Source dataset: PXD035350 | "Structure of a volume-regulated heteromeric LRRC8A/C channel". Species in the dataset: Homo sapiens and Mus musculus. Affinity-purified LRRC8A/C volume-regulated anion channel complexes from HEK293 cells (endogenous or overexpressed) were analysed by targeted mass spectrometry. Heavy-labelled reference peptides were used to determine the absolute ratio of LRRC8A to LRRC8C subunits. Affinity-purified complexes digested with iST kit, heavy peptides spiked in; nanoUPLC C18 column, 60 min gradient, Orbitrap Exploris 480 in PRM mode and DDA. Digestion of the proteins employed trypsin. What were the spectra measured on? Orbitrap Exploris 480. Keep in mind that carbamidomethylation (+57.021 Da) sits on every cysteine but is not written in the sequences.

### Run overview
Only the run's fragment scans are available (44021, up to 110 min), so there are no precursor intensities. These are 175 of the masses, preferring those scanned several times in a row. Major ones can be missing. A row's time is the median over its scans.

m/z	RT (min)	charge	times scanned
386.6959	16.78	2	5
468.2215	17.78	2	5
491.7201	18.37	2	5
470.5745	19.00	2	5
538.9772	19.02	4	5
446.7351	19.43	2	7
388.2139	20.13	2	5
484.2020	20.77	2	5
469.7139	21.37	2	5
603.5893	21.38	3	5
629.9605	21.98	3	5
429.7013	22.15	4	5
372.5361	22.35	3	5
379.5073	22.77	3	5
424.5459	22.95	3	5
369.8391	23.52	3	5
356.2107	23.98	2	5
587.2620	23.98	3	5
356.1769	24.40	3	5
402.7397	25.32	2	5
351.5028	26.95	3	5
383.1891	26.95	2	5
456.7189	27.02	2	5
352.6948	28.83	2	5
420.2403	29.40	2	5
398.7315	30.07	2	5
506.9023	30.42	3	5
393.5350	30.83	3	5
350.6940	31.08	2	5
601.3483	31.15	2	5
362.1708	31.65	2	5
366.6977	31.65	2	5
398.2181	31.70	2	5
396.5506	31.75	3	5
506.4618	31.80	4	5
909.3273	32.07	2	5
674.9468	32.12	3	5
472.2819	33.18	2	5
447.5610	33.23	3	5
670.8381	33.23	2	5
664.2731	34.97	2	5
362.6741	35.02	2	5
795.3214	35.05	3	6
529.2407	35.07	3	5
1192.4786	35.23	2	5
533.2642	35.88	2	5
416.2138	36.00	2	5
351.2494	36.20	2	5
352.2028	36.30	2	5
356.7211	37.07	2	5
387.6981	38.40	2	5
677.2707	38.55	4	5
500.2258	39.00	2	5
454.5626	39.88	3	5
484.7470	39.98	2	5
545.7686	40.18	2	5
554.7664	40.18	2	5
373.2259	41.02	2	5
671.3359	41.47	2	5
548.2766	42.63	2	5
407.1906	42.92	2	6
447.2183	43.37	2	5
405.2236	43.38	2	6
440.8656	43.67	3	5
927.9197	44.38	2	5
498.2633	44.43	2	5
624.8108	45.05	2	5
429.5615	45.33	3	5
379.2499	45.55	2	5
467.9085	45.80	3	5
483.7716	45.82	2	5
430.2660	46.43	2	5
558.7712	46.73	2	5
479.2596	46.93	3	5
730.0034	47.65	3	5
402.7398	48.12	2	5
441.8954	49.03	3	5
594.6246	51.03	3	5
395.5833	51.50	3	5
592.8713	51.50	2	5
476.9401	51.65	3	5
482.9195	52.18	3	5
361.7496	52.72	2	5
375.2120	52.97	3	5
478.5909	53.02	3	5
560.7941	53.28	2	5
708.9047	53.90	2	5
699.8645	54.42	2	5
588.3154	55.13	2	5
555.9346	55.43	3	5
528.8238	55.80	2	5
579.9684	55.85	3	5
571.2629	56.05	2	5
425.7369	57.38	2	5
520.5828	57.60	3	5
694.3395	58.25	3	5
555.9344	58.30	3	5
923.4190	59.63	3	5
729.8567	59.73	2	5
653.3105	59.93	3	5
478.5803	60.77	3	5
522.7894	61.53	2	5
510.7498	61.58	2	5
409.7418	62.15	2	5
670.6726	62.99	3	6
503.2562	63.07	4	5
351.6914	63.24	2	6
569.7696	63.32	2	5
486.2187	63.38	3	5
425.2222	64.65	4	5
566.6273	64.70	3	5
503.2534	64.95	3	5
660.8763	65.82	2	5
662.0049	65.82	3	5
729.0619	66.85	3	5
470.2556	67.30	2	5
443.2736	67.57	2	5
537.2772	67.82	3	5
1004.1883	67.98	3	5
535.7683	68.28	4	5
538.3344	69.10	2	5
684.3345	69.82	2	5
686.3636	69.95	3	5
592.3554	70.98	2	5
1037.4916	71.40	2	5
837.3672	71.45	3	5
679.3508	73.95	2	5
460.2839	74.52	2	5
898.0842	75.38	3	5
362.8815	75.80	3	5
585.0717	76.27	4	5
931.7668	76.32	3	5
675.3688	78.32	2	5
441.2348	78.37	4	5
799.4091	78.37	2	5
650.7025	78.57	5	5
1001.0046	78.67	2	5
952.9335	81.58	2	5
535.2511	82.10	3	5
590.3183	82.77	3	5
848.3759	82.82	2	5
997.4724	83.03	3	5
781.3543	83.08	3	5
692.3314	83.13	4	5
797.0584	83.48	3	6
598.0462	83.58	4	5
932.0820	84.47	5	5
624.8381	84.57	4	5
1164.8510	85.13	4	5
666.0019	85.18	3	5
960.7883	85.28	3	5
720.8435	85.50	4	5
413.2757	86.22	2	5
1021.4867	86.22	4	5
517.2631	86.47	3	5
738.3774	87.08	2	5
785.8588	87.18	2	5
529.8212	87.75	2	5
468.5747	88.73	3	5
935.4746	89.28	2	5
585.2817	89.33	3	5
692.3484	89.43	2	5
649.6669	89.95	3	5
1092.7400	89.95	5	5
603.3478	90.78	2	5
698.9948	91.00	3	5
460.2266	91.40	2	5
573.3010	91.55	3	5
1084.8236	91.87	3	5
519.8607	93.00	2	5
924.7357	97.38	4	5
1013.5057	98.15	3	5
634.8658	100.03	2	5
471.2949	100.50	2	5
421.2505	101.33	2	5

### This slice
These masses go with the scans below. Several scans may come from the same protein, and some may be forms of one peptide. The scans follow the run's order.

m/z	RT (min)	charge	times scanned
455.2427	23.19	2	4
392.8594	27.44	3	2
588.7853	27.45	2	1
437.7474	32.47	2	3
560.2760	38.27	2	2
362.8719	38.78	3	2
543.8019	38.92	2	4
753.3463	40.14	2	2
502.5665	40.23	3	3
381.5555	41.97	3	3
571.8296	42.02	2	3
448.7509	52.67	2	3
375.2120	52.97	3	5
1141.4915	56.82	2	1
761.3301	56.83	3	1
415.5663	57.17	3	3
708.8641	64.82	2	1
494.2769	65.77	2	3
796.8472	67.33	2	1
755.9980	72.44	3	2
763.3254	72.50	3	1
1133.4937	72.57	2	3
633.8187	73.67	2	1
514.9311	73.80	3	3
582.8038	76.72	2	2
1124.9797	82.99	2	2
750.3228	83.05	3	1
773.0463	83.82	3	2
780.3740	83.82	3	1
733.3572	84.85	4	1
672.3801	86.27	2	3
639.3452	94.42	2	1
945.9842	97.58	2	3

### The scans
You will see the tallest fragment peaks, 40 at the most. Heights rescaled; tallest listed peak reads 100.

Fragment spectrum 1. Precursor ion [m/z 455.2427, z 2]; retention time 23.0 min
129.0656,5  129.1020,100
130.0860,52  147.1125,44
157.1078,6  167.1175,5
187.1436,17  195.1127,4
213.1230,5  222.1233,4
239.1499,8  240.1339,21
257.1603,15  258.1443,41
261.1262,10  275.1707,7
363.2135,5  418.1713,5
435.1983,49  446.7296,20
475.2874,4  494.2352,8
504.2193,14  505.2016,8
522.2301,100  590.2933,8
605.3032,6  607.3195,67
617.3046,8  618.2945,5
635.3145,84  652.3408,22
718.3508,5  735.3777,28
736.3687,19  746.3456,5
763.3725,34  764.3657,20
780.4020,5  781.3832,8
Assignment: RYDSLQK
Match confidence: almost certain, 99%
Not ruled out: nothing close
Protein: Centrosomal protein of 85 kDa (CEP85, Q6P2H3)
Identified fragments: 129.1020 y1-H2O; 130.0860 y1-NH3; 147.1125 y1; 257.1603 y2-H2O; 258.1443 y2-NH3; 275.1707 y2; 418.1713 b3-NH3; 435.1983 b3; 446.7296 parent-NH3++; 475.2874 y4; 494.2352 a4; 504.2193 b4-H2O; 505.2016 b4-NH3; 522.2301 b4; 607.3195 a5; 617.3046 b5-H2O; 635.3145 b5; 735.3777 a6; 746.3456 b6-NH3; 763.3725 b6

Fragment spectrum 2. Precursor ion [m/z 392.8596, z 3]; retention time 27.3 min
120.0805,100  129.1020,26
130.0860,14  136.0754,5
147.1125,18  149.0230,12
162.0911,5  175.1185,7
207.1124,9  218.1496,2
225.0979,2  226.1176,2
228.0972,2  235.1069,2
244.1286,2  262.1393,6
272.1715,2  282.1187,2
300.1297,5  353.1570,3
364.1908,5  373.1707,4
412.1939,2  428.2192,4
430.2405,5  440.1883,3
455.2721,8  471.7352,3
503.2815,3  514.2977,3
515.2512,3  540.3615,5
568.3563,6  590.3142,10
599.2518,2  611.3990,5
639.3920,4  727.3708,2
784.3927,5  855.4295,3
Assignment: FSSAGHSLQDK
Match confidence: almost certain, 99%
Not ruled out: nothing close
Protein: Centrosomal protein of 85 kDa (CEP85, Q6P2H3)
Identified fragments: 120.0805 imm F; 129.1020 y1-H2O; 130.0860 y1-NH3; 147.1125 y1; 207.1124 a2; 225.0979 internal HS; 235.1069 b2; 244.1286 y2-H2O; 262.1393 y2; 282.1187 internal GHS; 353.1570 internal SAGH; 364.1908 y6++; 373.1707 y3-NH3; 428.2192 y8++; 471.7352 y9++; 503.2815 y4; 515.2512 y10++; 590.3142 y5; 727.3708 y6; 784.3927 y7; 855.4295 y8

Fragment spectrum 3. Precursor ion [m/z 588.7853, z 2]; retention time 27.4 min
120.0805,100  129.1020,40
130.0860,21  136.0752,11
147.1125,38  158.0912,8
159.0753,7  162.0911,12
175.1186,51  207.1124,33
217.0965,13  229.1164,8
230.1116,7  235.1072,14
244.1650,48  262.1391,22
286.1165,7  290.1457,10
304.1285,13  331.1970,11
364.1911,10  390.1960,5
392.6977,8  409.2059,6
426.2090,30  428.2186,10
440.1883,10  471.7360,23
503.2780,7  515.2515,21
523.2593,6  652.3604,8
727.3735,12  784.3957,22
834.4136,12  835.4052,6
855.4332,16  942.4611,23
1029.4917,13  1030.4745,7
Same neutral mass as scan 2, in a different charge state and at about the same time. Recurring here: scan 2's y4, y6, y6++, y7, y8, y8++, y9++ and y10++.
Assignment: FSSAGHSLQDK
Match confidence: almost certain, 99%
Not ruled out: nothing close
Protein: Centrosomal protein of 85 kDa (CEP85, Q6P2H3)
Identified fragments: 120.0805 imm F; 129.1020 y1-H2O; 130.0860 y1-NH3; 147.1125 y1; 159.0753 internal SA; 207.1124 a2; 217.0965 b2-H2O; 235.1072 b2; 262.1391 y2; 304.1285 b3-H2O; 364.1911 y6++; 390.1960 y3; 392.6977 y7++; 428.2186 y8++; 471.7360 y9++; 503.2780 y4; 515.2515 y10++; 727.3735 y6; 784.3957 y7; 855.4332 y8; 942.4611 y9; 1029.4917 y10; 1030.4745 b10

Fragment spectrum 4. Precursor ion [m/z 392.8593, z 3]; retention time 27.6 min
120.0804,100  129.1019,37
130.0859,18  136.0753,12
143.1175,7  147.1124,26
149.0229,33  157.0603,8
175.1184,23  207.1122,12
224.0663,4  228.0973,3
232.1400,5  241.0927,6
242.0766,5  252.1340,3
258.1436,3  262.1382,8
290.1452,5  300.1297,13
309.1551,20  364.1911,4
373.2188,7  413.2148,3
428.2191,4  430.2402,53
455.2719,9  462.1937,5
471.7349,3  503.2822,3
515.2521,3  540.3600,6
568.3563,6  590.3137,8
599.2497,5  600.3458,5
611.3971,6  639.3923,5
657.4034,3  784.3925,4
Same neutral mass as scan 3, in a different charge state and at about the same time. Shared peaks include that scan's y1, y2, y4, y6++, y7, y8++, y9++ and y10++.
Assignment: FSSAGHSLQDK
Match confidence: almost certain, 99%
Not ruled out: nothing close
Protein: Centrosomal protein of 85 kDa (CEP85, Q6P2H3)
Identified fragments: 120.0804 imm F; 129.1019 y1-H2O; 130.0859 y1-NH3; 147.1124 y1; 207.1122 a2; 262.1382 y2; 364.1911 y6++; 428.2191 y8++; 471.7349 y9++; 503.2822 y4; 515.2521 y10++; 590.3137 y5; 784.3925 y7

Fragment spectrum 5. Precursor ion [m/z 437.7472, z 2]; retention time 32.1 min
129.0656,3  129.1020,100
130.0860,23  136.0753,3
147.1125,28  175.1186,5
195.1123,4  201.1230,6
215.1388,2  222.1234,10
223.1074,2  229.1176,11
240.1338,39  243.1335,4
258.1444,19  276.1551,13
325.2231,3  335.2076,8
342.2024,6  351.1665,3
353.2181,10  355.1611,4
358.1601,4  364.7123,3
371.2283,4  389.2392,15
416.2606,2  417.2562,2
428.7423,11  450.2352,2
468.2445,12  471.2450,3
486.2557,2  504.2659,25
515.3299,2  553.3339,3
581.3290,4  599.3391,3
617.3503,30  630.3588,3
Assignment: EKIDLEK
Match confidence: almost certain, 99%
Not ruled out: nothing close
Protein: Centrosomal protein of 85 kDa (CEP85, Q6P2H3)
Identified fragments: 129.1020 y1-H2O; 130.0860 y1-NH3; 147.1125 y1; 201.1230 internal ID-CO; 215.1388 internal LE-CO; 229.1176 internal ID; 240.1338 b2-H2O; 243.1335 internal LE; 258.1444 b2; 276.1551 y2; 342.2024 internal IDL; 353.2181 b3-H2O; 358.1601 internal DLE; 364.7123 y6-NH3++; 371.2283 b3; 389.2392 y3; 428.7423 parent-H2O++; 468.2445 b4-H2O; 471.2450 internal IDLE; 486.2557 b4; 504.2659 y4; 581.3290 b5-H2O; 599.3391 b5; 617.3503 y5

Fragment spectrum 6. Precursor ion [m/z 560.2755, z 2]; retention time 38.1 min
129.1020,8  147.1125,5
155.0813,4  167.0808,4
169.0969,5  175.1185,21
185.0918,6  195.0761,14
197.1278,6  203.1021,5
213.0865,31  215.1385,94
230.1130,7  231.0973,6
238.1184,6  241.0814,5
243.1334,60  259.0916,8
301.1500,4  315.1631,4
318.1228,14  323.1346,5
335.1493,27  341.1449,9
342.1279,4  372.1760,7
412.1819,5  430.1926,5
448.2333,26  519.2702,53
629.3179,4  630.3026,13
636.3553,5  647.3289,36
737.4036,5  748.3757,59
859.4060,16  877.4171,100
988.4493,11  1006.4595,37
Assignment: LEETQAICR
Match confidence: almost certain, 99%
Not ruled out: nothing close
Protein: Centrosomal protein of 85 kDa (CEP85, Q6P2H3)
Identified fragments: 175.1185 y1; 203.1021 internal ET-CO; 213.0865 internal ET-H2O; 215.1385 a2; 230.1130 internal TQ; 231.0973 internal ET; 241.0814 internal EE-H2O; 243.1334 b2; 259.0916 internal EE; 301.1500 internal TQA; 318.1228 y2-NH3; 335.1493 y2; 372.1760 b3; 430.1926 internal ETQA; 448.2333 y3; 519.2702 y4; 630.3026 y5-NH3; 647.3289 y5; 748.3757 y6; 859.4060 y7-H2O; 877.4171 y7; 988.4493 y8-H2O; 1006.4595 y8

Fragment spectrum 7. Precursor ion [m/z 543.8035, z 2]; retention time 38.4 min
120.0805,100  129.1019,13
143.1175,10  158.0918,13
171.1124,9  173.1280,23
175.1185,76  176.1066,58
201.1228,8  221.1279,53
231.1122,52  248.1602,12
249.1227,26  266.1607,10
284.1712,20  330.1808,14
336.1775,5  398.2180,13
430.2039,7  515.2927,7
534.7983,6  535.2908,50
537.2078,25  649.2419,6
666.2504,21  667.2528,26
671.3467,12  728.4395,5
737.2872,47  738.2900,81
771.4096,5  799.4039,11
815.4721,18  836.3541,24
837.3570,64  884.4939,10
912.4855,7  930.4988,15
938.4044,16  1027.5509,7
Assignment: RDSALQQLR
Match confidence: almost certain, 99%
Not ruled out: nothing close
Protein: Centrosomal protein of 85 kDa (CEP85, Q6P2H3)
Identified fragments: 158.0918 y1-NH3; 175.1185 y1; 336.1775 b6++; 430.2039 b4; 534.7983 parent-H2O++; 535.2908 parent-NH3++; 671.3467 b6; 728.4395 y6; 771.4096 a7; 799.4039 b7; 815.4721 y7; 884.4939 a8; 912.4855 b8; 930.4988 y8
Probable co-eluting peptide: FTVAESCDR (2+, m/z 542.74): 249.1227 b2; 537.2078 y4; 666.2504 y5; 737.2872 y6; 836.3541 y7

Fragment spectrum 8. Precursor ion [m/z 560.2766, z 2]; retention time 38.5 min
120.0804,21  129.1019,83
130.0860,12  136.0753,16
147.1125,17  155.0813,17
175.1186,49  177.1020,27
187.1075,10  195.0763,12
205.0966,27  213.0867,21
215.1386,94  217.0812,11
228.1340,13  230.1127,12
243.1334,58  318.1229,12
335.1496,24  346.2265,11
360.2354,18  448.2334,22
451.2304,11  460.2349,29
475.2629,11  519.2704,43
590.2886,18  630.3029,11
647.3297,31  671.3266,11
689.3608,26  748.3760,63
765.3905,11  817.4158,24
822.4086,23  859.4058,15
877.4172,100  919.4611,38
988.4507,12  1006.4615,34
The same precursor as scan 6 and at about the same time. Recurring here: that scan's y1, y2, y3, y4, y5, y6, y7 and y8.
Assignment: LEETQAICR
Match confidence: almost certain, 99%
Not ruled out: nothing close
Protein: Centrosomal protein of 85 kDa (CEP85, Q6P2H3)
Identified fragments: 175.1186 y1; 215.1386 a2; 230.1127 internal TQ; 243.1334 b2; 318.1229 y2-NH3; 335.1496 y2; 448.2334 y3; 519.2704 y4; 630.3029 y5-NH3; 647.3297 y5; 748.3760 y6; 859.4058 y7-H2O; 877.4172 y7; 988.4507 y8-H2O; 1006.4615 y8

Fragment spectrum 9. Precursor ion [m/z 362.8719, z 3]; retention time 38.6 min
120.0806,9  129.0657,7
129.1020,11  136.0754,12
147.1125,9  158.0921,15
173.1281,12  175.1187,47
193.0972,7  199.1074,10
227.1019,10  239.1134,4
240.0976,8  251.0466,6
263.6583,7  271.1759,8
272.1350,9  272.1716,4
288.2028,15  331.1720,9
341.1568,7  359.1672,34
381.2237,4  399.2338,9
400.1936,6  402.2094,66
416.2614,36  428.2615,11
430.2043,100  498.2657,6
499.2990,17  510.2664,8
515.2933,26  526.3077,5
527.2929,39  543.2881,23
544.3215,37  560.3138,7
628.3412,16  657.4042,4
Assignment: RDSALQQLR
Match confidence: almost certain, 99%
Not ruled out: nothing close
Protein: Centrosomal protein of 85 kDa (CEP85, Q6P2H3)
Identified fragments: 158.0921 y1-NH3; 175.1187 y1; 271.1759 y2-NH3; 272.1350 b2; 288.2028 y2; 331.1720 a3; 341.1568 b3-H2O; 359.1672 b3; 399.2338 y3-NH3; 402.2094 a4; 416.2614 y3; 430.2043 b4; 515.2933 a5; 526.3077 y4-H2O; 527.2929 y4-NH3; 543.2881 b5; 544.3215 y4; 657.4042 y5

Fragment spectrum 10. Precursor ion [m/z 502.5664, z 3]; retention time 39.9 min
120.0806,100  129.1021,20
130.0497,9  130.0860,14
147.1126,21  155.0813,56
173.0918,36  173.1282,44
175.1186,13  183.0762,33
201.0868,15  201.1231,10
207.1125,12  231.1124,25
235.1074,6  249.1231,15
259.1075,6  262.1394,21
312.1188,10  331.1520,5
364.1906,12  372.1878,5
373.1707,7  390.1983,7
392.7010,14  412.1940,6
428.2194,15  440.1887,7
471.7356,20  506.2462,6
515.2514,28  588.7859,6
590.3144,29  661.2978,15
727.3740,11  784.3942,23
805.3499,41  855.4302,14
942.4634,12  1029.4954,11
Against scan 2, the neutral mass is about 329.12 Da heavier. Recurring here: scan 2's y5, y6, y6++, y7, y8, y8++, y9++ and y10++.
Assignment: EAEFSSAGHSLQDK
Match confidence: almost certain, 99%
Not ruled out: nothing close
Protein: Centrosomal protein of 85 kDa (CEP85, Q6P2H3)
Identified fragments: 120.0806 imm F; 129.1021 y1-H2O; 130.0860 y1-NH3; 147.1126 y1; 173.0918 a2; 173.1282 internal SL-CO; 183.0762 b2-H2O; 201.0868 b2; 201.1231 internal SL; 207.1125 internal FS-CO; 235.1074 internal FS; 262.1394 y2; 312.1188 b3-H2O; 364.1906 y6++; 372.1878 y3-H2O; 373.1707 y3-NH3; 390.1983 y3; 392.7010 y7++; 428.2194 y8++; 471.7356 y9++; 506.2462 y10-H2O++; 515.2514 y10++; 588.7859 y11++; 590.3144 y5; 727.3740 y6; 784.3942 y7; 855.4302 y8; 942.4634 y9; 1029.4954 y10

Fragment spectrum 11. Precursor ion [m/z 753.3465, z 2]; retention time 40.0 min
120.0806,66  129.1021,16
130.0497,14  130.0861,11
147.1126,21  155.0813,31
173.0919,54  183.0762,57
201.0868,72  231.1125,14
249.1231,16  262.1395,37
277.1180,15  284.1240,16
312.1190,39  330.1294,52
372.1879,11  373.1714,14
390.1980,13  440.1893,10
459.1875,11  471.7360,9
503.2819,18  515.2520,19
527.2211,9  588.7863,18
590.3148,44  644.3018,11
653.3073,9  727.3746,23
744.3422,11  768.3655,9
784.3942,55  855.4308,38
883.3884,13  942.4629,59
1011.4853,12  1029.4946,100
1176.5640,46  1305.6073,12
Same neutral mass as scan 10, at another charge and at about the same time. Recurring here: that scan's y6, y7, y8, y9, y9++, y10, y10++ and y11++.
Assignment: EAEFSSAGHSLQDK
Match confidence: almost certain, 99%
Not ruled out: nothing close
Protein: Centrosomal protein of 85 kDa (CEP85, Q6P2H3)
Identified fragments: 120.0806 imm F; 129.1021 y1-H2O; 130.0861 y1-NH3; 147.1126 y1; 173.0919 a2; 183.0762 b2-H2O; 201.0868 b2; 249.1231 internal EF-CO; 262.1395 y2; 277.1180 internal EF; 312.1190 b3-H2O; 330.1294 b3; 372.1879 y3-H2O; 373.1714 y3-NH3; 390.1980 y3; 459.1875 b4-H2O; 471.7360 y9++; 503.2819 y4; 515.2520 y10++; 588.7863 y11++; 590.3148 y5; 644.3018 y12-H2O++; 653.3073 y12++; 727.3746 y6; 744.3422 parent-H2O++; 784.3942 y7; 855.4308 y8; 942.4629 y9; 1011.4853 y10-H2O; 1029.4946 y10; 1176.5640 y11; 1305.6073 y12

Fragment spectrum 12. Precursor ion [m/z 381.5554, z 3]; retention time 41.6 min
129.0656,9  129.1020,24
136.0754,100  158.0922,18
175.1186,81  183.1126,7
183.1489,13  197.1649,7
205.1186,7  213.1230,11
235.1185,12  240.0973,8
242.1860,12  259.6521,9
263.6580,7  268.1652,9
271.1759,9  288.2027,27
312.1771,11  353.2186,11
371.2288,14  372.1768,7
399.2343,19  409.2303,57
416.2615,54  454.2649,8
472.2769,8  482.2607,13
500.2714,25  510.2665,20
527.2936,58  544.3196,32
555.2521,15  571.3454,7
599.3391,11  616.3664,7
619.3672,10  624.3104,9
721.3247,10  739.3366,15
Assignment: KLEEVQQLR
Match confidence: almost certain, 99%
Not ruled out: nothing close
Protein: Centrosomal protein of 85 kDa (CEP85, Q6P2H3)
Identified fragments: 158.0922 y1-NH3; 175.1186 y1; 242.1860 b2; 271.1759 y2-NH3; 288.2027 y2; 353.2186 b3-H2O; 371.2288 b3; 372.1768 internal LEE; 399.2343 y3-NH3; 416.2615 y3; 472.2769 a4; 482.2607 b4-H2O; 500.2714 b4; 527.2936 y4-NH3; 544.3196 y4; 571.3454 a5; 599.3391 b5

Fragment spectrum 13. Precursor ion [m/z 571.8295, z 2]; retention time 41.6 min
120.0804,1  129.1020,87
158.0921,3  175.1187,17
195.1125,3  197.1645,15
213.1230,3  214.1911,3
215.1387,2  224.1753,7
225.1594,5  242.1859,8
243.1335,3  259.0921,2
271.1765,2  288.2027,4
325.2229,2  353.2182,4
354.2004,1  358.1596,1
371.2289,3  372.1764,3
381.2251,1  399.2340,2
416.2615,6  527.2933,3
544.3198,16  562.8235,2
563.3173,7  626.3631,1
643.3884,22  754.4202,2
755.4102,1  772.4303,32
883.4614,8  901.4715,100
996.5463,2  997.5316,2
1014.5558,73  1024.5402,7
The same neutral mass as scan 12, at another charge and at about the same time. The peaks in common include scan 12's b2, b3, y1, y2, y3 and y4.
Assignment: KLEEVQQLR
Match confidence: almost certain, 99%
Not ruled out: nothing close
Protein: Centrosomal protein of 85 kDa (CEP85, Q6P2H3)
Identified fragments: 158.0921 y1-NH3; 175.1187 y1; 214.1911 a2; 215.1387 internal LE-CO; 224.1753 b2-H2O; 225.1594 b2-NH3; 242.1859 b2; 243.1335 internal LE; 259.0921 internal EE; 271.1765 y2-NH3; 288.2027 y2; 353.2182 b3-H2O; 354.2004 b3-NH3; 358.1596 internal EEV; 371.2289 b3; 372.1764 internal LEE; 399.2340 y3-NH3; 416.2615 y3; 527.2933 y4-NH3; 544.3198 y4; 562.8235 parent-H2O++; 563.3173 parent-NH3++; 626.3631 y5-NH3; 643.3884 y5; 754.4202 y6-H2O; 755.4102 y6-NH3; 772.4303 y6; 883.4614 y7-H2O; 901.4715 y7; 996.5463 y8-H2O; 997.5316 y8-NH3; 1014.5558 y8

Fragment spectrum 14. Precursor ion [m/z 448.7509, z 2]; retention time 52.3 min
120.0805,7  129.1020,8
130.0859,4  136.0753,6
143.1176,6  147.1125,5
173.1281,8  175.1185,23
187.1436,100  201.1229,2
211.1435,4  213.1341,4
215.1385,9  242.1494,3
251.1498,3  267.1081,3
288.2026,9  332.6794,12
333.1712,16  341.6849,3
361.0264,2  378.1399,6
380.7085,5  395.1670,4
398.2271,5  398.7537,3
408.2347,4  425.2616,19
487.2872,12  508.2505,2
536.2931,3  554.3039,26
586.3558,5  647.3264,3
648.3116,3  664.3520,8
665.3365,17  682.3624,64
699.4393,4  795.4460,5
Assignment: TLQEHLR
Match confidence: almost certain, 99%
Not ruled out: nothing close
Protein: Centrosomal protein of 85 kDa (CEP85, Q6P2H3) (or a close relative)
Identified fragments: 175.1185 y1; 187.1436 a2; 215.1385 b2; 242.1494 internal LQ; 251.1498 internal HL; 267.1081 internal EH; 288.2026 y2; 332.6794 y5-H2O++; 333.1712 y5-NH3++; 341.6849 y5++; 395.1670 internal QEH; 398.2271 y6++; 408.2347 y3-NH3; 425.2616 y3; 508.2505 internal LQEH; 536.2931 y4-H2O; 554.3039 y4; 664.3520 y5-H2O; 665.3365 y5-NH3; 682.3624 y5; 795.4460 y6

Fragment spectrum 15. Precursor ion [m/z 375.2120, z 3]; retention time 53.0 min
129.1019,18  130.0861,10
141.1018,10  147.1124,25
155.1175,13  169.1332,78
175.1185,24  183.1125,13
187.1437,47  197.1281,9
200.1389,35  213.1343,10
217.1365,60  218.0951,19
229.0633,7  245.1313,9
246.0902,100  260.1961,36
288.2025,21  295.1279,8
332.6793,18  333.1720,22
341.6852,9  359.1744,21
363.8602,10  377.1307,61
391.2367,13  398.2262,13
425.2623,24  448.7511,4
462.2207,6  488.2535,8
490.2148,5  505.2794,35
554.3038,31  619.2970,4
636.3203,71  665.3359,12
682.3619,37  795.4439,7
Compared with scan 14, the neutral mass is about 227.13 Da heavier. Recurring here: scan 14's y1, y2, y3, y4, y5, y5++, y6 and y6++.
Assignment: NLTLQEHLR
Match confidence: almost certain, 99%
Not ruled out: nothing close
Protein: Centrosomal protein of 85 kDa (CEP85, Q6P2H3)
Identified fragments: 175.1185 y1; 200.1389 a2; 213.1343 y3++; 288.2025 y2; 332.6793 y5-H2O++; 333.1720 y5-NH3++; 341.6852 y5++; 398.2262 y6++; 425.2623 y3; 448.7511 y7++; 554.3038 y4; 665.3359 y5-NH3; 682.3619 y5; 795.4439 y6

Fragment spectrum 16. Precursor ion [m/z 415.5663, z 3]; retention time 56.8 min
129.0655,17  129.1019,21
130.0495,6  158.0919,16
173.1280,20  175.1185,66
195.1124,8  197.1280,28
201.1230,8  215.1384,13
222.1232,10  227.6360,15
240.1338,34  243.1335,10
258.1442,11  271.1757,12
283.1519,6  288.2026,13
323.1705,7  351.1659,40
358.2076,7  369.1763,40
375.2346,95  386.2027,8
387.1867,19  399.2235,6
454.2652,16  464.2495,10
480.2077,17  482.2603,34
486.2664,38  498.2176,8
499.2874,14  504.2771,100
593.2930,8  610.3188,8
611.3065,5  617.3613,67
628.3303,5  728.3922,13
Assignment: EKEIQLESLR
Match confidence: almost certain, 99%
Not ruled out: nothing close
Protein: Centrosomal protein of 85 kDa (CEP85, Q6P2H3)
Identified fragments: 158.0919 y1-NH3; 173.1280 internal SL-CO; 175.1185 y1; 201.1230 internal SL; 215.1384 internal EI-CO; 240.1338 b2-H2O; 243.1335 internal EI; 258.1442 b2; 271.1757 y2-NH3; 288.2026 y2; 358.2076 y3-NH3; 369.1763 b3-H2O; 375.2346 y3; 387.1867 b3; 482.2603 b4-H2O; 486.2664 y4-H2O; 499.2874 internal KEIQ; 504.2771 y4; 610.3188 b5-H2O; 611.3065 b5-NH3; 617.3613 y5; 628.3303 b5; 728.3922 y6-NH3

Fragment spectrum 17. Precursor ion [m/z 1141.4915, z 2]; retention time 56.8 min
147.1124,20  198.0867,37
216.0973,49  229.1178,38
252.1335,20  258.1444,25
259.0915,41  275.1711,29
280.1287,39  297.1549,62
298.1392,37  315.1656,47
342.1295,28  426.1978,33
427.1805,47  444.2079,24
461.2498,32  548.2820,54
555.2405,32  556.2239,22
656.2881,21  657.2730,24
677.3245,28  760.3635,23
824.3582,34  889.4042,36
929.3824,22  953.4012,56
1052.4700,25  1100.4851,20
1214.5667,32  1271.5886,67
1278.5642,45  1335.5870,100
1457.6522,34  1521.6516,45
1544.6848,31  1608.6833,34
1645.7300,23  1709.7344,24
Assignment: QSVEETSGEGPEVEM[Oxidation]ESWQK
Match confidence: almost certain, 99%
Not ruled out: nothing close
Protein: Centrosomal protein of 85 kDa (CEP85, Q6P2H3)
Identified fragments: 147.1124 y1; 198.0867 b2-H2O; 216.0973 b2; 229.1178 internal VE; 258.1444 y2-NH3; 259.0915 internal EE; 275.1711 y2; 297.1549 b3-H2O; 298.1392 b3-NH3; 315.1656 b3; 426.1978 b4-H2O; 427.1805 b4-NH3; 444.2079 b4; 461.2498 y3; 548.2820 y4; 555.2405 b5-H2O; 556.2239 b5-NH3; 656.2881 b6-H2O; 657.2730 b6-NH3; 677.3245 y5; 760.3635 y6-CH4SO; 824.3582 y6; 889.4042 y7-CH4SO; 929.3824 b9-H2O; 953.4012 y7; 1052.4700 y8; 1214.5667 y10-CH4SO; 1271.5886 y11-CH4SO; 1278.5642 y10; 1335.5870 y11; 1457.6522 y13-CH4SO; 1521.6516 y13; 1544.6848 y14-CH4SO; 1608.6833 y14; 1645.7300 y15-CH4SO; 1709.7344 y15

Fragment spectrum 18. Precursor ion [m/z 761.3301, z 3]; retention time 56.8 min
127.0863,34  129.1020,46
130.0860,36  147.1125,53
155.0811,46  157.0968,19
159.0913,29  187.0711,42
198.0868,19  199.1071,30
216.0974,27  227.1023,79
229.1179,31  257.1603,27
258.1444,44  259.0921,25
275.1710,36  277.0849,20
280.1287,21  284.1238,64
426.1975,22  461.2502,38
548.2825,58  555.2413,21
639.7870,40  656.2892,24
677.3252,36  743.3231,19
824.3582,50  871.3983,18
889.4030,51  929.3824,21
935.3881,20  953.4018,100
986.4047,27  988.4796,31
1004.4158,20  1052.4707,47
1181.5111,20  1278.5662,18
Same neutral mass as scan 17, in a different charge state and at about the same time. Shared peaks include scan 17's y2, y3, y4, y5, y6, y7, y8 and y10.
Assignment: QSVEETSGEGPEVEM[Oxidation]ESWQK
Match confidence: almost certain, 99%
Not ruled out: nothing close
Protein: Centrosomal protein of 85 kDa (CEP85, Q6P2H3)
Identified fragments: 127.0863 internal GP-CO; 129.1020 y1-H2O; 130.0860 y1-NH3; 147.1125 y1; 155.0811 internal GP; 159.0913 imm W; 187.0711 internal GE; 198.0868 b2-H2O; 199.1071 internal PE-CO; 216.0974 b2; 227.1023 internal PE; 229.1179 internal VE; 257.1603 y2-H2O; 258.1444 y2-NH3; 259.0921 internal EE; 275.1710 y2; 277.0849 internal EM[Oxidation]; 284.1238 internal EGP; 426.1975 b4-H2O; 461.2502 y3; 548.2825 y4; 555.2413 b5-H2O; 639.7870 y10++; 656.2892 b6-H2O; 677.3252 y5; 743.3231 b7-H2O; 824.3582 y6; 889.4030 y7-CH4SO; 929.3824 b9-H2O; 935.3881 y7-H2O; 953.4018 y7; 986.4047 b10-H2O; 1004.4158 b10; 1052.4707 y8; 1181.5111 y9; 1278.5662 y10

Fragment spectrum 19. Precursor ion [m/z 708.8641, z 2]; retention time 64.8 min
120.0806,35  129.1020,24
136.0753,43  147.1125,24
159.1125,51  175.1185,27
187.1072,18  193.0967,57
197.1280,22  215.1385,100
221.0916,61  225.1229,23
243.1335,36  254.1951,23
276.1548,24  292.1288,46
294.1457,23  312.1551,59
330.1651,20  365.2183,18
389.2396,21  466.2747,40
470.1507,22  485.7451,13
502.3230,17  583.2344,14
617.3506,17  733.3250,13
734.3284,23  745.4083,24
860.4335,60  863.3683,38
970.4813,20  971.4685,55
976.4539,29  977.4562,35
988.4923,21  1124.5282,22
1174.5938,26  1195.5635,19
Assignment: ELSVQN[Deamidated]QDLIEK
Match confidence: almost certain, 98%
Not ruled out: nothing close
Protein: Centrosomal protein of 85 kDa (CEP85, Q6P2H3)
Identified fragments: 129.1020 y1-H2O; 147.1125 y1; 159.1125 internal SV-CO; 187.1072 internal SV; 215.1385 a2; 225.1229 b2-H2O; 243.1335 b2; 276.1548 y2; 312.1551 b3-H2O; 330.1651 b3; 389.2396 y3; 485.7451 y8-H2O++; 502.3230 y4; 617.3506 y5; 745.4083 y6; 860.4335 y7; 970.4813 y8-H2O; 971.4685 y8-NH3; 988.4923 y8; 1174.5938 y10

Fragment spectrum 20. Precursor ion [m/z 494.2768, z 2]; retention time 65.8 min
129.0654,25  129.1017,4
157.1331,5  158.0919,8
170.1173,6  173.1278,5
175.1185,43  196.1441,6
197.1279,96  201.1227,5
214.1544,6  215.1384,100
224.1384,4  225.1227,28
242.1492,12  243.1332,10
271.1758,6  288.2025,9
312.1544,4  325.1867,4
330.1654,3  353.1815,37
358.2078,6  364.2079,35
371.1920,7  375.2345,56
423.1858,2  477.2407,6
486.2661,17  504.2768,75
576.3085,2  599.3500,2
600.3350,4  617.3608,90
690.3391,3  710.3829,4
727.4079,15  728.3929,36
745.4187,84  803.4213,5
Relative to scan 16, the neutral mass is about 257.14 Da lighter. Recurring here: scan 16's y1, y2, y3, y4 and y5. Shifted by that mass: scan 16's b5 to 371.1920 (b3 here).
Assignment: EIQLESLR
Match confidence: almost certain, 99%
Not ruled out: nothing close
Protein: Centrosomal protein of 85 kDa (CEP85, Q6P2H3)
Identified fragments: 158.0919 y1-NH3; 173.1278 internal SL-CO; 175.1185 y1; 201.1227 internal SL; 214.1544 internal IQ-CO; 215.1384 a2; 225.1227 b2-H2O; 242.1492 internal IQ; 243.1332 b2; 271.1758 y2-NH3; 288.2025 y2; 312.1544 internal LES-H2O; 330.1654 internal LES; 353.1815 b3-H2O; 358.2078 y3-NH3; 364.2079 y6-H2O++; 371.1920 b3; 375.2345 y3; 486.2661 y4-H2O; 504.2768 y4; 599.3500 y5-H2O; 600.3350 y5-NH3; 617.3608 y5; 727.4079 y6-H2O; 728.3929 y6-NH3; 745.4187 y6

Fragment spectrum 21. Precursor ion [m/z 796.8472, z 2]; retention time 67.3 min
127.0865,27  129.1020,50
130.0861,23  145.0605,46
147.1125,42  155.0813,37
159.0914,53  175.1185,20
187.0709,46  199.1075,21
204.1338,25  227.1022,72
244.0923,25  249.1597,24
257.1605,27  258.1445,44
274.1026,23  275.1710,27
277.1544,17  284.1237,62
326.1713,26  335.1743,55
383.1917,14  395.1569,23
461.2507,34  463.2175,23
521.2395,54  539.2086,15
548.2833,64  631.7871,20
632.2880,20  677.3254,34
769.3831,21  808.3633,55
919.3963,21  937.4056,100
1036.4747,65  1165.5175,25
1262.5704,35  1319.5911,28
Against scan 17, the neutral mass is about 689.29 Da lighter. Shared peaks include scan 17's y1, y2, y3, y4 and y5.
Assignment: SGEGPEVEMESWQK
Match confidence: almost certain, 99%
Not ruled out: nothing close
Protein: Centrosomal protein of 85 kDa (CEP85, Q6P2H3)
Identified fragments: 127.0865 internal GP-CO; 129.1020 y1-H2O; 130.0861 y1-NH3; 145.0605 b2; 147.1125 y1; 155.0813 internal GP; 159.0914 imm W; 187.0709 internal GE; 199.1075 internal PE-CO; 227.1022 internal PE; 244.0923 internal GEG; 257.1605 y2-H2O; 258.1445 y2-NH3; 274.1026 b3; 275.1710 y2; 284.1237 internal EGP; 326.1713 internal PEV; 383.1917 internal GPEV; 461.2507 y3; 539.2086 b6-H2O; 548.2833 y4; 631.7871 y10++; 632.2880 y10++ iso1; 677.3254 y5; 808.3633 y6; 919.3963 y7-H2O; 937.4056 y7; 1036.4747 y8; 1165.5175 y9; 1262.5704 y10; 1319.5911 y11

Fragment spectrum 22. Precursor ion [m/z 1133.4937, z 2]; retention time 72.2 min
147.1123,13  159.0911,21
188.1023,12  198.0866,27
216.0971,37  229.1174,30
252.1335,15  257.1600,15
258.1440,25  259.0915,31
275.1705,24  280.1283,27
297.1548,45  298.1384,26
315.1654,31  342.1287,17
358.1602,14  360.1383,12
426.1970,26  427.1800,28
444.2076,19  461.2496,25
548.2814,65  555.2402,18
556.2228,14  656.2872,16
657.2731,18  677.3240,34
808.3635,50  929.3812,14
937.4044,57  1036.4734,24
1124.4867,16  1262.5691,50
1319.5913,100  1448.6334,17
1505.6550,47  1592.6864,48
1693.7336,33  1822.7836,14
Compared with scan 17, the neutral mass is about 16.00 Da lighter. The peaks in common include scan 17's b2, b3, b4, y1, y2, y3, y4 and y5. Shifted by that mass: that scan's y6 to 808.3635, y7 to 937.4044, y8 to 1036.4734, y10 to 1262.5691, y11 to 1319.5913.
Assignment: QSVEETSGEGPEVEMESWQK
Match confidence: almost certain, 99%
Not ruled out: nothing close
Protein: Centrosomal protein of 85 kDa (CEP85, Q6P2H3)
Identified fragments: 147.1123 y1; 159.0911 imm W; 188.1023 a2; 198.0866 b2-H2O; 216.0971 b2; 229.1174 internal VE; 257.1600 y2-H2O; 258.1440 y2-NH3; 259.0915 internal EE; 275.1705 y2; 297.1548 b3-H2O; 298.1384 b3-NH3; 315.1654 b3; 342.1287 internal EET-H2O; 358.1602 internal VEE; 360.1383 internal EET; 426.1970 b4-H2O; 427.1800 b4-NH3; 444.2076 b4; 461.2496 y3; 548.2814 y4; 555.2402 b5-H2O; 556.2228 b5-NH3; 656.2872 b6-H2O; 657.2731 b6-NH3; 677.3240 y5; 808.3635 y6; 929.3812 b9-H2O; 937.4044 y7; 1036.4734 y8; 1124.4867 parent-H2O++; 1262.5691 y10; 1319.5913 y11; 1448.6334 y12; 1505.6550 y13; 1592.6864 y14; 1693.7336 y15; 1822.7836 y16

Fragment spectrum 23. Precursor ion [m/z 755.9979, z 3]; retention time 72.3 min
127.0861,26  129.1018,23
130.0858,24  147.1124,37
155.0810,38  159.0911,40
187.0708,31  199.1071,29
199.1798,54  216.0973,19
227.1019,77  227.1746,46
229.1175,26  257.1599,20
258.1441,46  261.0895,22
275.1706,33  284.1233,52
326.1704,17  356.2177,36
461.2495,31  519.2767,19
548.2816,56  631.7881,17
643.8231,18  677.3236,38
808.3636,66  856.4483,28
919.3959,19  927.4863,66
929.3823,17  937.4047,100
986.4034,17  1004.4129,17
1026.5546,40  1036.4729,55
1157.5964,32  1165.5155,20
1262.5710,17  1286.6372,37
The same neutral mass as scan 22, in a different charge state and at about the same time. The peaks in common include that scan's y2, y3, y4, y5, y6, y7, y8 and y10.
Assignment: QSVEETSGEGPEVEMESWQK
Match confidence: almost certain, 99%
Not ruled out: nothing close
Protein: Centrosomal protein of 85 kDa (CEP85, Q6P2H3)
Identified fragments: 127.0861 internal GP-CO; 129.1018 y1-H2O; 130.0858 y1-NH3; 147.1124 y1; 155.0810 internal GP; 159.0911 imm W; 187.0708 internal GE; 199.1071 internal PE-CO; 216.0973 b2; 227.1019 internal PE; 229.1175 internal VE; 257.1599 y2-H2O; 258.1441 y2-NH3; 261.0895 internal EM; 275.1706 y2; 284.1233 internal EGP; 326.1704 internal PEV; 461.2495 y3; 548.2816 y4; 631.7881 y10++; 677.3236 y5; 808.3636 y6; 919.3959 y7-H2O; 929.3823 b9-H2O; 937.4047 y7; 986.4034 b10-H2O; 1004.4129 b10; 1036.4729 y8; 1165.5155 y9; 1262.5710 y10
Probable co-eluting peptide: LLEMVATHVGSVEK (2+, m/z 756.91): 227.1746 b2; 356.2177 b3; 519.2767 y5; 856.4483 y8; 927.4863 y9; 1026.5546 y10; 1157.5964 y11; 1286.6372 y12

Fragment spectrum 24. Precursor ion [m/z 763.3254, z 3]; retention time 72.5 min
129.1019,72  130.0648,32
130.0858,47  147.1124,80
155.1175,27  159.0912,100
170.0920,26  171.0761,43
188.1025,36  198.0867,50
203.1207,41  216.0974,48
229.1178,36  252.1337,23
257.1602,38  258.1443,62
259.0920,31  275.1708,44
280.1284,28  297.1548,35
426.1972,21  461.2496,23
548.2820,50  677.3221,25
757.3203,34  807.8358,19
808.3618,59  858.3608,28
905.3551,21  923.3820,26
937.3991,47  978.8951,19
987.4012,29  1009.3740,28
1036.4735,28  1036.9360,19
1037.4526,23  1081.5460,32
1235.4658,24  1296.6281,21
Against scan 22, this peptide measures about 21.98 Da heavier. Shared peaks include scan 22's y1, y2, y3, y4, y5, y6, y7 and y8.
Assignment: QSVEETSGEGPEVEMESWQK + a sodium ion in place of a proton (+21.982 Da) (site open)
Match confidence: highly likely, 90%
Not ruled out: nothing close
Protein: Centrosomal protein of 85 kDa (CEP85, Q6P2H3)
Identified fragments: 129.1019 y1-H2O; 130.0858 y1-NH3; 147.1124 y1; 159.0912 imm W; 188.1025 a2; 198.0867 b2-H2O; 216.0974 b2; 229.1178 internal VE; 257.1602 y2-H2O; 258.1443 y2-NH3; 259.0920 internal EE; 275.1708 y2; 297.1548 b3-H2O; 426.1972 b4-H2O; 461.2496 y3; 548.2820 y4; 677.3221 y5; 757.3203 parent-H2O+++; 807.8358 y14++; 808.3618 y6; 858.3608 y15++; 937.3991 y7; 978.8951 y17-NH3++; 987.4012 y17++; 1036.4735 y8; 1036.9360 y18++; 1235.4658 b12-NH3

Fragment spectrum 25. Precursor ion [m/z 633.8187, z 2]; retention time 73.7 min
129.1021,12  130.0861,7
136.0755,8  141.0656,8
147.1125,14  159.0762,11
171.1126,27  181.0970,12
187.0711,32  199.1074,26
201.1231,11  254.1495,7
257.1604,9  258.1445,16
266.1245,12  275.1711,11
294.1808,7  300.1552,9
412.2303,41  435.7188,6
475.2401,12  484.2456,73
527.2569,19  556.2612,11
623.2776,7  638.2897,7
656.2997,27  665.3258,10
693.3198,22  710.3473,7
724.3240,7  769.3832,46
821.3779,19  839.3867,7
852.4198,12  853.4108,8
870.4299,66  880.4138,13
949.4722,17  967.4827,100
Assignment: ADLPTLEDHQK
Match confidence: almost certain, 99%
Not ruled out: nothing close
Protein: Centrosomal protein of 85 kDa (CEP85, Q6P2H3)
Identified fragments: 129.1021 y1-H2O; 130.0861 y1-NH3; 147.1125 y1; 159.0762 a2; 171.1126 internal PT-CO; 181.0970 internal PT-H2O; 187.0711 b2; 199.1074 internal PT; 257.1604 y2-H2O; 258.1445 y2-NH3; 266.1245 internal HQ; 275.1711 y2; 300.1552 b3; 412.2303 y3; 435.7188 y7++; 475.2401 y8-H2O++; 484.2456 y8++; 527.2569 y4; 556.2612 internal PTLED; 638.2897 y5-H2O; 656.2997 y5; 693.3198 internal PTLEDH; 769.3832 y6; 852.4198 y7-H2O; 853.4108 y7-NH3; 870.4299 y7; 949.4722 y8-H2O; 967.4827 y8

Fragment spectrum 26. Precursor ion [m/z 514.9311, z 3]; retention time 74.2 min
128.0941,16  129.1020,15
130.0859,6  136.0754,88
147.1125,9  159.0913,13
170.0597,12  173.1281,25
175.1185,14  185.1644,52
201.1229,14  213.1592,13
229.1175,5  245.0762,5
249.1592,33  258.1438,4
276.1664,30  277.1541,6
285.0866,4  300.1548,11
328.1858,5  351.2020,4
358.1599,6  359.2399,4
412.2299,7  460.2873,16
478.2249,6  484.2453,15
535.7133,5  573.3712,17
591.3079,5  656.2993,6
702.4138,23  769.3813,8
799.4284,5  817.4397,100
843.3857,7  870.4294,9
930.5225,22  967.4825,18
Relative to scan 25, the neutral mass is about 276.15 Da heavier. Recurring here: scan 25's y1, y3, y5, y6, y7, y8 and y8++.
Assignment: YLADLPTLEDHQK
Match confidence: almost certain, 99%
Not ruled out: nothing close
Protein: Centrosomal protein of 85 kDa (CEP85, Q6P2H3)
Identified fragments: 129.1020 y1-H2O; 130.0859 y1-NH3; 136.0754 imm Y; 147.1125 y1; 249.1592 a2; 258.1438 y2-NH3; 277.1541 b2; 300.1548 internal LAD; 358.1599 internal LED; 412.2299 y3; 484.2453 y8++; 656.2993 y5; 769.3813 y6; 870.4294 y7; 967.4825 y8
Probable co-eluting peptide: VLDELTLAR (2+, m/z 515.30): 175.1185 y1; 213.1592 b2; 328.1858 b3; 359.2399 y3; 460.2873 y4; 573.3712 y5; 702.4138 y6; 817.4397 y7; 930.5225 y8

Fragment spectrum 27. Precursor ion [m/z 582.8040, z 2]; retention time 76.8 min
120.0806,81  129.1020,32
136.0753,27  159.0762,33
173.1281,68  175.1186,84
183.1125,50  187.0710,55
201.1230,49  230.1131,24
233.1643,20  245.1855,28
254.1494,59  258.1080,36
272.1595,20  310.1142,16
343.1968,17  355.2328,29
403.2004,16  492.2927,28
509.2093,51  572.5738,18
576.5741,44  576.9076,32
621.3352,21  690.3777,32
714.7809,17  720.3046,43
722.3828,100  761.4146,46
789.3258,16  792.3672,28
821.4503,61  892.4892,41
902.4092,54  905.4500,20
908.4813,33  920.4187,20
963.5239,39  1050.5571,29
Assignment: AQGHDPNLSLL
Match confidence: more likely than not, 80%
Not ruled out: nothing close
Protein: Centrosomal protein of 85 kDa (CEP85, Q6P2H3), if the peptide is right
Identified fragments: 245.1855 y2; 509.2093 b5; 720.3046 b7; 902.4092 b9-H2O; 908.4813 y8; 920.4187 b9

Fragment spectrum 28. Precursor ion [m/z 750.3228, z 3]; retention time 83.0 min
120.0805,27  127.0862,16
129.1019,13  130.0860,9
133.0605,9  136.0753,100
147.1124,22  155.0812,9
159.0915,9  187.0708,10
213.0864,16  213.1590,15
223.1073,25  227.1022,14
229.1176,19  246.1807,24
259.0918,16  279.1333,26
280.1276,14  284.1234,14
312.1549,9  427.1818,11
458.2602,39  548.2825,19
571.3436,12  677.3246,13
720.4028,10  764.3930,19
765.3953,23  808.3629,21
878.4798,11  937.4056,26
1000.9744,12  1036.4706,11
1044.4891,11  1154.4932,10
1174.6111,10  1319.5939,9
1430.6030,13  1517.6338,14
Compared with scan 23, the neutral mass is about 17.03 Da lighter. The peaks in common include scan 23's y1, y4, y5, y6, y7 and y8.
Assignment: [Gln->pyro-Glu]-QSVEETSGEGPEVEMESWQK
Match confidence: highly likely, 90%
Not ruled out: nothing close
Protein: Centrosomal protein of 85 kDa (CEP85, Q6P2H3)
Identified fragments: 129.1019 y1-H2O; 130.0860 y1-NH3; 147.1124 y1; 159.0915 imm W; 280.1276 b3-H2O; 284.1234 internal EGP; 427.1818 b4; 548.2825 y4; 677.3246 y5; 808.3629 y6; 937.4056 y7; 1036.4706 y8; 1319.5939 y11

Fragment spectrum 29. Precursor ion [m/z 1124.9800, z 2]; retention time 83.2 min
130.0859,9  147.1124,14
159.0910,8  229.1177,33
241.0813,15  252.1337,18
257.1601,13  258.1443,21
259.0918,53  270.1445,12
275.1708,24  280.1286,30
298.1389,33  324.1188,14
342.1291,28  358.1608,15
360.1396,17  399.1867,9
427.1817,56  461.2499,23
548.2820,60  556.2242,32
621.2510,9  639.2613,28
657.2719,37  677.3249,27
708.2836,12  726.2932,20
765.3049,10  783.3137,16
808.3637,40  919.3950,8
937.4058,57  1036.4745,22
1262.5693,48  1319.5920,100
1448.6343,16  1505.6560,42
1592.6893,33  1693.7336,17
The same neutral mass as scan 28, at another charge and at about the same time. The peaks in common include scan 28's b4, y1, y4, y5, y6, y7, y8 and y11.
Assignment: [Gln->pyro-Glu]-QSVEETSGEGPEVEMESWQK
Match confidence: almost certain, 99%
Not ruled out: nothing close
Protein: Centrosomal protein of 85 kDa (CEP85, Q6P2H3)
Identified fragments: 130.0859 y1-NH3; 147.1124 y1; 159.0910 imm W; 229.1177 internal VE; 241.0813 internal EE-H2O; 257.1601 y2-H2O; 258.1443 y2-NH3; 259.0918 internal EE; 270.1445 a3; 275.1708 y2; 280.1286 b3-H2O; 298.1389 b3; 342.1291 internal EET-H2O; 358.1608 internal VEE; 360.1396 internal EET; 399.1867 a4; 427.1817 b4; 461.2499 y3; 548.2820 y4; 556.2242 b5; 639.2613 b6-H2O; 657.2719 b6; 677.3249 y5; 726.2932 b7-H2O; 783.3137 b8-H2O; 808.3637 y6; 919.3950 y7-H2O; 937.4058 y7; 1036.4745 y8; 1262.5693 y10; 1319.5920 y11; 1448.6343 y12; 1505.6560 y13; 1592.6893 y14; 1693.7336 y15

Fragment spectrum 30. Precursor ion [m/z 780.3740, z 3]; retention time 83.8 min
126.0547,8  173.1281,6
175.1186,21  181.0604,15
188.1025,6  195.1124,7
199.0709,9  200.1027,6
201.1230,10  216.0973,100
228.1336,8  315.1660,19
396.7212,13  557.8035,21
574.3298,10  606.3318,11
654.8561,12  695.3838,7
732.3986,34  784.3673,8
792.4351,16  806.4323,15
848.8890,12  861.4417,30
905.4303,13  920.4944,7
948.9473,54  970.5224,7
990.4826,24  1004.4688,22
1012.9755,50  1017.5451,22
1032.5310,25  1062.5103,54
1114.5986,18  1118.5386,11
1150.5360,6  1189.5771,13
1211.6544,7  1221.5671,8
Assignment: SQVQSLEQEVAQEEGTSQALR with a sodium ion in place of a proton (+21.982 Da) (unlocalised)
Match confidence: highly likely, 90%
Not ruled out: nothing close
Protein: Centrosomal protein of 85 kDa (CEP85, Q6P2H3)
Identified fragments: 173.1281 internal SL-CO; 175.1186 y1; 188.1025 a2; 199.0709 b2-NH3; 200.1027 internal AQ; 201.1230 internal SL; 216.0973 b2; 228.1336 internal QV; 315.1660 b3; 574.3298 y5; 732.3986 y7; 784.3673 y14++; 848.8890 y15++; 861.4417 y8; 905.4303 y16++; 948.9473 y17++; 990.4826 y9; 1004.4688 y18-NH3++; 1012.9755 y18++; 1062.5103 y19++; 1118.5386 y10; 1150.5360 b10; 1189.5771 y11; 1221.5671 b11

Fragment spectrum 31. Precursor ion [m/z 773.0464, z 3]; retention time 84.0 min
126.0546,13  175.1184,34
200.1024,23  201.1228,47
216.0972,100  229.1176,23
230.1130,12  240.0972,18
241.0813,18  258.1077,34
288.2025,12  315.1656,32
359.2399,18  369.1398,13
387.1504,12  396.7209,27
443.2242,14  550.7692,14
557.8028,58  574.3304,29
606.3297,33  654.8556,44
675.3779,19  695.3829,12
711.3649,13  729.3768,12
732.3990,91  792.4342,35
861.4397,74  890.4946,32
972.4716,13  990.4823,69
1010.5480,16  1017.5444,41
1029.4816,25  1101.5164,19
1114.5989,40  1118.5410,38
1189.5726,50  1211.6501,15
Against scan 30, the neutral mass is about 21.98 Da lighter. Recurring here: scan 30's b3, y1, y5, y7, y8, y9, y10 and y11.
Assignment: SQVQSLEQEVAQEEGTSQALR
Match confidence: almost certain, 99%
Not ruled out: nothing close
Protein: Centrosomal protein of 85 kDa (CEP85, Q6P2H3)
Identified fragments: 175.1184 y1; 200.1024 internal AQ; 201.1228 internal SL; 216.0972 b2; 229.1176 internal EV; 230.1130 internal EQ-CO; 240.0972 internal EQ-H2O; 258.1077 internal EQ; 288.2025 y2; 315.1656 b3; 359.2399 y3; 369.1398 internal EQE-H2O; 387.1504 internal EQE; 443.2242 b4; 550.7692 y10-H2O++; 574.3304 y5; 675.3779 y6; 732.3990 y7; 861.4397 y8; 972.4716 y9-H2O; 990.4823 y9; 1029.4816 b9; 1101.5164 y10-NH3; 1118.5410 y10; 1189.5726 y11
Probable co-eluting peptide: EGTLTQVPLAPPPPGAPPSPAPAR (3+, m/z 773.42): 695.3829 y7; 729.3768 b7; 792.4342 y8; 1010.5480 b10; 1017.5444 y11; 1114.5989 y12; 1211.6501 y13

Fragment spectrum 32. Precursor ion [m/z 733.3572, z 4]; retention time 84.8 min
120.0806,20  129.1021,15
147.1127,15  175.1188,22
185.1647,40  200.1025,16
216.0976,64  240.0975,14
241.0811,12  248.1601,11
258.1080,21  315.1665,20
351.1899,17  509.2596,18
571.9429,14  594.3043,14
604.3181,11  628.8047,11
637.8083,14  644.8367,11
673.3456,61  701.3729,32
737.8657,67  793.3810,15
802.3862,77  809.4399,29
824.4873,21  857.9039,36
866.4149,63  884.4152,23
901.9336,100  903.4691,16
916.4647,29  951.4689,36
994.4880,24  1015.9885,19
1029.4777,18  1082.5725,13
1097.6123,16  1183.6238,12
Compared with scan 31, the neutral mass is about 613.28 Da heavier. Recurring here: that scan's b2, b3, b9 and y1.
Assignment: SQVQSLEQEVAQEEGTSQALREEAQR
Match confidence: highly likely, 90%
Not ruled out: nothing close
Protein: Centrosomal protein of 85 kDa (CEP85, Q6P2H3)
Identified fragments: 175.1188 y1; 200.1025 internal AQ; 216.0976 b2; 240.0975 internal EQ-H2O; 258.1080 internal EQ; 315.1665 b3; 594.3043 y10++; 644.8367 y11++; 673.3456 y12++; 737.8657 y13++; 793.3810 y14-H2O++; 802.3862 y14++; 857.9039 y15-NH3++; 866.4149 y15++; 901.9336 y16++; 951.4689 y17++; 1015.9885 y18++; 1029.4777 b9; 1082.5725 y9-H2O

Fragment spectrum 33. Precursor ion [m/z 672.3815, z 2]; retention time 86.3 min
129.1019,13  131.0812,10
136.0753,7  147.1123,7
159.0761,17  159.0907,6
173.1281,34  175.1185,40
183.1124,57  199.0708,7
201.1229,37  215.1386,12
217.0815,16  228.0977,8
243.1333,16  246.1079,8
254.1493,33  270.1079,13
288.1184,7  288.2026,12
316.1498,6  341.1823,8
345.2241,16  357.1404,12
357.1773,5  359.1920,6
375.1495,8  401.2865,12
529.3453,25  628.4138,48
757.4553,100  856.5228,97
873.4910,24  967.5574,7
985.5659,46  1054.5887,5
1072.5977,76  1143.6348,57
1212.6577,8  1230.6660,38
Assignment: LSASEVEVQLIR
Match confidence: almost certain, 99%
Not ruled out: nothing close
Protein: Centrosomal protein of 85 kDa (CEP85, Q6P2H3)
Identified fragments: 131.0812 internal SA-CO; 159.0761 internal SA; 173.1281 a2; 175.1185 y1; 183.1124 b2-H2O; 199.0708 internal SE-H2O; 201.1229 b2; 217.0815 internal SE; 228.0977 internal SAS-H2O; 246.1079 internal SAS; 254.1493 b3-H2O; 270.1079 internal ASE-H2O; 288.1184 internal ASE; 288.2026 y2; 316.1498 internal SEV; 341.1823 b4-H2O; 357.1773 internal EVQ; 359.1920 b4; 375.1495 internal SASE; 401.2865 y3; 529.3453 y4; 628.4138 y5; 757.4553 y6; 856.5228 y7; 967.5574 y8-H2O; 985.5659 y8; 1054.5887 y9-H2O; 1072.5977 y9; 1143.6348 y10; 1212.6577 y11-H2O; 1230.6660 y11

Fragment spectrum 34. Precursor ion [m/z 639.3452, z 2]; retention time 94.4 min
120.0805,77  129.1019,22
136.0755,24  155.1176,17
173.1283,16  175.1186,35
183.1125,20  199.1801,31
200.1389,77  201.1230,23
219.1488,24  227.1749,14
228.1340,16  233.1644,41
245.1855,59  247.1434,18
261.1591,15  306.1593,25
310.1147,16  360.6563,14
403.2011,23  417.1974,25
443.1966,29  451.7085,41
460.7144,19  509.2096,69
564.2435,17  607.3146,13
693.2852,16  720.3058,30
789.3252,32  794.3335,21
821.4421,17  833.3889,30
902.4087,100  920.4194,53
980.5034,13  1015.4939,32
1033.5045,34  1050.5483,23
Assignment: AQGHDPNLSLLL
Match confidence: highly likely, 85%
Not ruled out: nothing close
Protein: Centrosomal protein of 85 kDa (CEP85, Q6P2H3)
Identified fragments: 173.1283 internal LS-CO; 183.1125 internal LS-H2O; 200.1389 internal NL-CO; 201.1230 internal LS; 227.1749 y2-H2O; 228.1340 internal NL; 245.1855 y2; 310.1147 internal GHD; 360.6563 b7++; 417.1974 b8++; 451.7085 b9-H2O++; 460.7144 b9++; 509.2096 b5; 720.3058 b7; 833.3889 b8; 902.4087 b9-H2O; 920.4194 b9; 1015.4939 b10-H2O; 1033.5045 b10

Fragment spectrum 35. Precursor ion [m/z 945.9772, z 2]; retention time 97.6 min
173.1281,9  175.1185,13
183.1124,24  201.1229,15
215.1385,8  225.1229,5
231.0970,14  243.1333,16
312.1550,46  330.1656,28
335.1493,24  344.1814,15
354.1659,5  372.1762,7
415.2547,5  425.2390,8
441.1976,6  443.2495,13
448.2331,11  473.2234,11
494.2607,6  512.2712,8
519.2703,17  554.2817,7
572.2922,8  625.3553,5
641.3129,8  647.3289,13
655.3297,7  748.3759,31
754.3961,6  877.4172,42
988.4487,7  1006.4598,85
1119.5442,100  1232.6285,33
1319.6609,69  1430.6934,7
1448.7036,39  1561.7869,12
Against scan 8, the neutral mass is about 771.40 Da heavier. Recurring here: scan 8's y1, y2, y3, y4, y5, y6, y7 and y8.
Assignment: VTELESLLEETQAICR
Match confidence: almost certain, 99%
Not ruled out: nothing close
Protein: Centrosomal protein of 85 kDa (CEP85, Q6P2H3)
Identified fragments: 173.1281 a2; 175.1185 y1; 183.1124 b2-H2O; 201.1229 b2; 215.1385 internal EL-CO; 225.1229 internal EL-H2O; 231.0970 internal TE; 243.1333 internal EL; 312.1550 b3-H2O; 330.1656 b3; 335.1493 y2; 344.1814 internal TEL; 354.1659 internal ELE-H2O; 372.1762 internal ELE; 415.2547 a4; 425.2390 b4-H2O; 443.2495 b4; 448.2331 y3; 473.2234 internal TELE; 519.2703 y4; 554.2817 b5-H2O; 572.2922 b5; 641.3129 b6-H2O; 647.3289 y5; 748.3759 y6; 754.3961 b7-H2O; 877.4172 y7; 988.4487 y8-H2O; 1006.4598 y8; 1119.5442 y9; 1232.6285 y10; 1319.6609 y11; 1430.6934 y12-H2O; 1448.7036 y12; 1561.7869 y13

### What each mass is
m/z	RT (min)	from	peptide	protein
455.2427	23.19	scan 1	RYDSLQK	CEP85
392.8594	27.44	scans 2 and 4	FSSAGHSLQDK	CEP85
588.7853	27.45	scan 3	FSSAGHSLQDK	CEP85
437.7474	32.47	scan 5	EKIDLEK	CEP85
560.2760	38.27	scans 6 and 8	LEETQAICR	CEP85
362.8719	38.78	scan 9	RDSALQQLR	CEP85
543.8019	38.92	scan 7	RDSALQQLR	CEP85
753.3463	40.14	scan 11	EAEFSSAGHSLQDK	CEP85
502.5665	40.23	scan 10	EAEFSSAGHSLQDK	CEP85
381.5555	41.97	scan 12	KLEEVQQLR	CEP85
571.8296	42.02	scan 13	KLEEVQQLR	CEP85
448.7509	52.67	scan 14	TLQEHLR	CEP85 (or a close relative)
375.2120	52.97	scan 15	NLTLQEHLR	CEP85
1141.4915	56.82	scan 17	QSVEETSGEGPEVEM[Oxidation]ESWQK	CEP85
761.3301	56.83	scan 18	QSVEETSGEGPEVEM[Oxidation]ESWQK	CEP85
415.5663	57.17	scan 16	EKEIQLESLR	CEP85
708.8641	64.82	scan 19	ELSVQN[Deamidated]QDLIEK	CEP85
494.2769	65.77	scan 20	EIQLESLR	CEP85
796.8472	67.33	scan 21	SGEGPEVEMESWQK	CEP85
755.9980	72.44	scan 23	QSVEETSGEGPEVEMESWQK	CEP85
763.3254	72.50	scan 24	QSVEETSGEGPEVEMESWQK plus a sodium ion in place of a proton (+21.982 Da), site not determined	CEP85
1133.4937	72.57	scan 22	QSVEETSGEGPEVEMESWQK	CEP85
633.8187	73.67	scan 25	ADLPTLEDHQK	CEP85
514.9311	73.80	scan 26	YLADLPTLEDHQK	CEP85
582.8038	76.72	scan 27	AQGHDPNLSLL (uncertain)	CEP85, if the peptide is right
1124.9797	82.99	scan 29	[Gln->pyro-Glu]-QSVEETSGEGPEVEMESWQK	CEP85
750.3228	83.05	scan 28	[Gln->pyro-Glu]-QSVEETSGEGPEVEMESWQK	CEP85
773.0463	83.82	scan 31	SQVQSLEQEVAQEEGTSQALR	CEP85
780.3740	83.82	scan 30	SQVQSLEQEVAQEEGTSQALR + a sodium ion in place of a proton (+21.982 Da) (site open)	CEP85
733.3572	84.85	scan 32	SQVQSLEQEVAQEEGTSQALREEAQR	CEP85
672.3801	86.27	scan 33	LSASEVEVQLIR	CEP85
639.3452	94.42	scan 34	AQGHDPNLSLLL	CEP85
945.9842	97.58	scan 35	VTELESLLEETQAICR	CEP85

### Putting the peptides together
- Scans 1, 2, 3, 4, 5, 6, 7, 8, 9, 10, 11, 12, 13, 14, 15, 16, 17, 18, 19, 20, 21, 22, 23, 24, 25, 26, 28, 29, 30, 31, 32, 33, 34 and 35: 21 peptides of Centrosomal protein of 85 kDa (CEP85, Q6P2H3). These scans cover residues 408-414, 416-427, 482-494, 513-538, 541-581, 595-629, 634-654, 695-706 and 729-737 of its 762 residues. 1 of the peptides could also come from a close relative. Scan 27 may belong here too.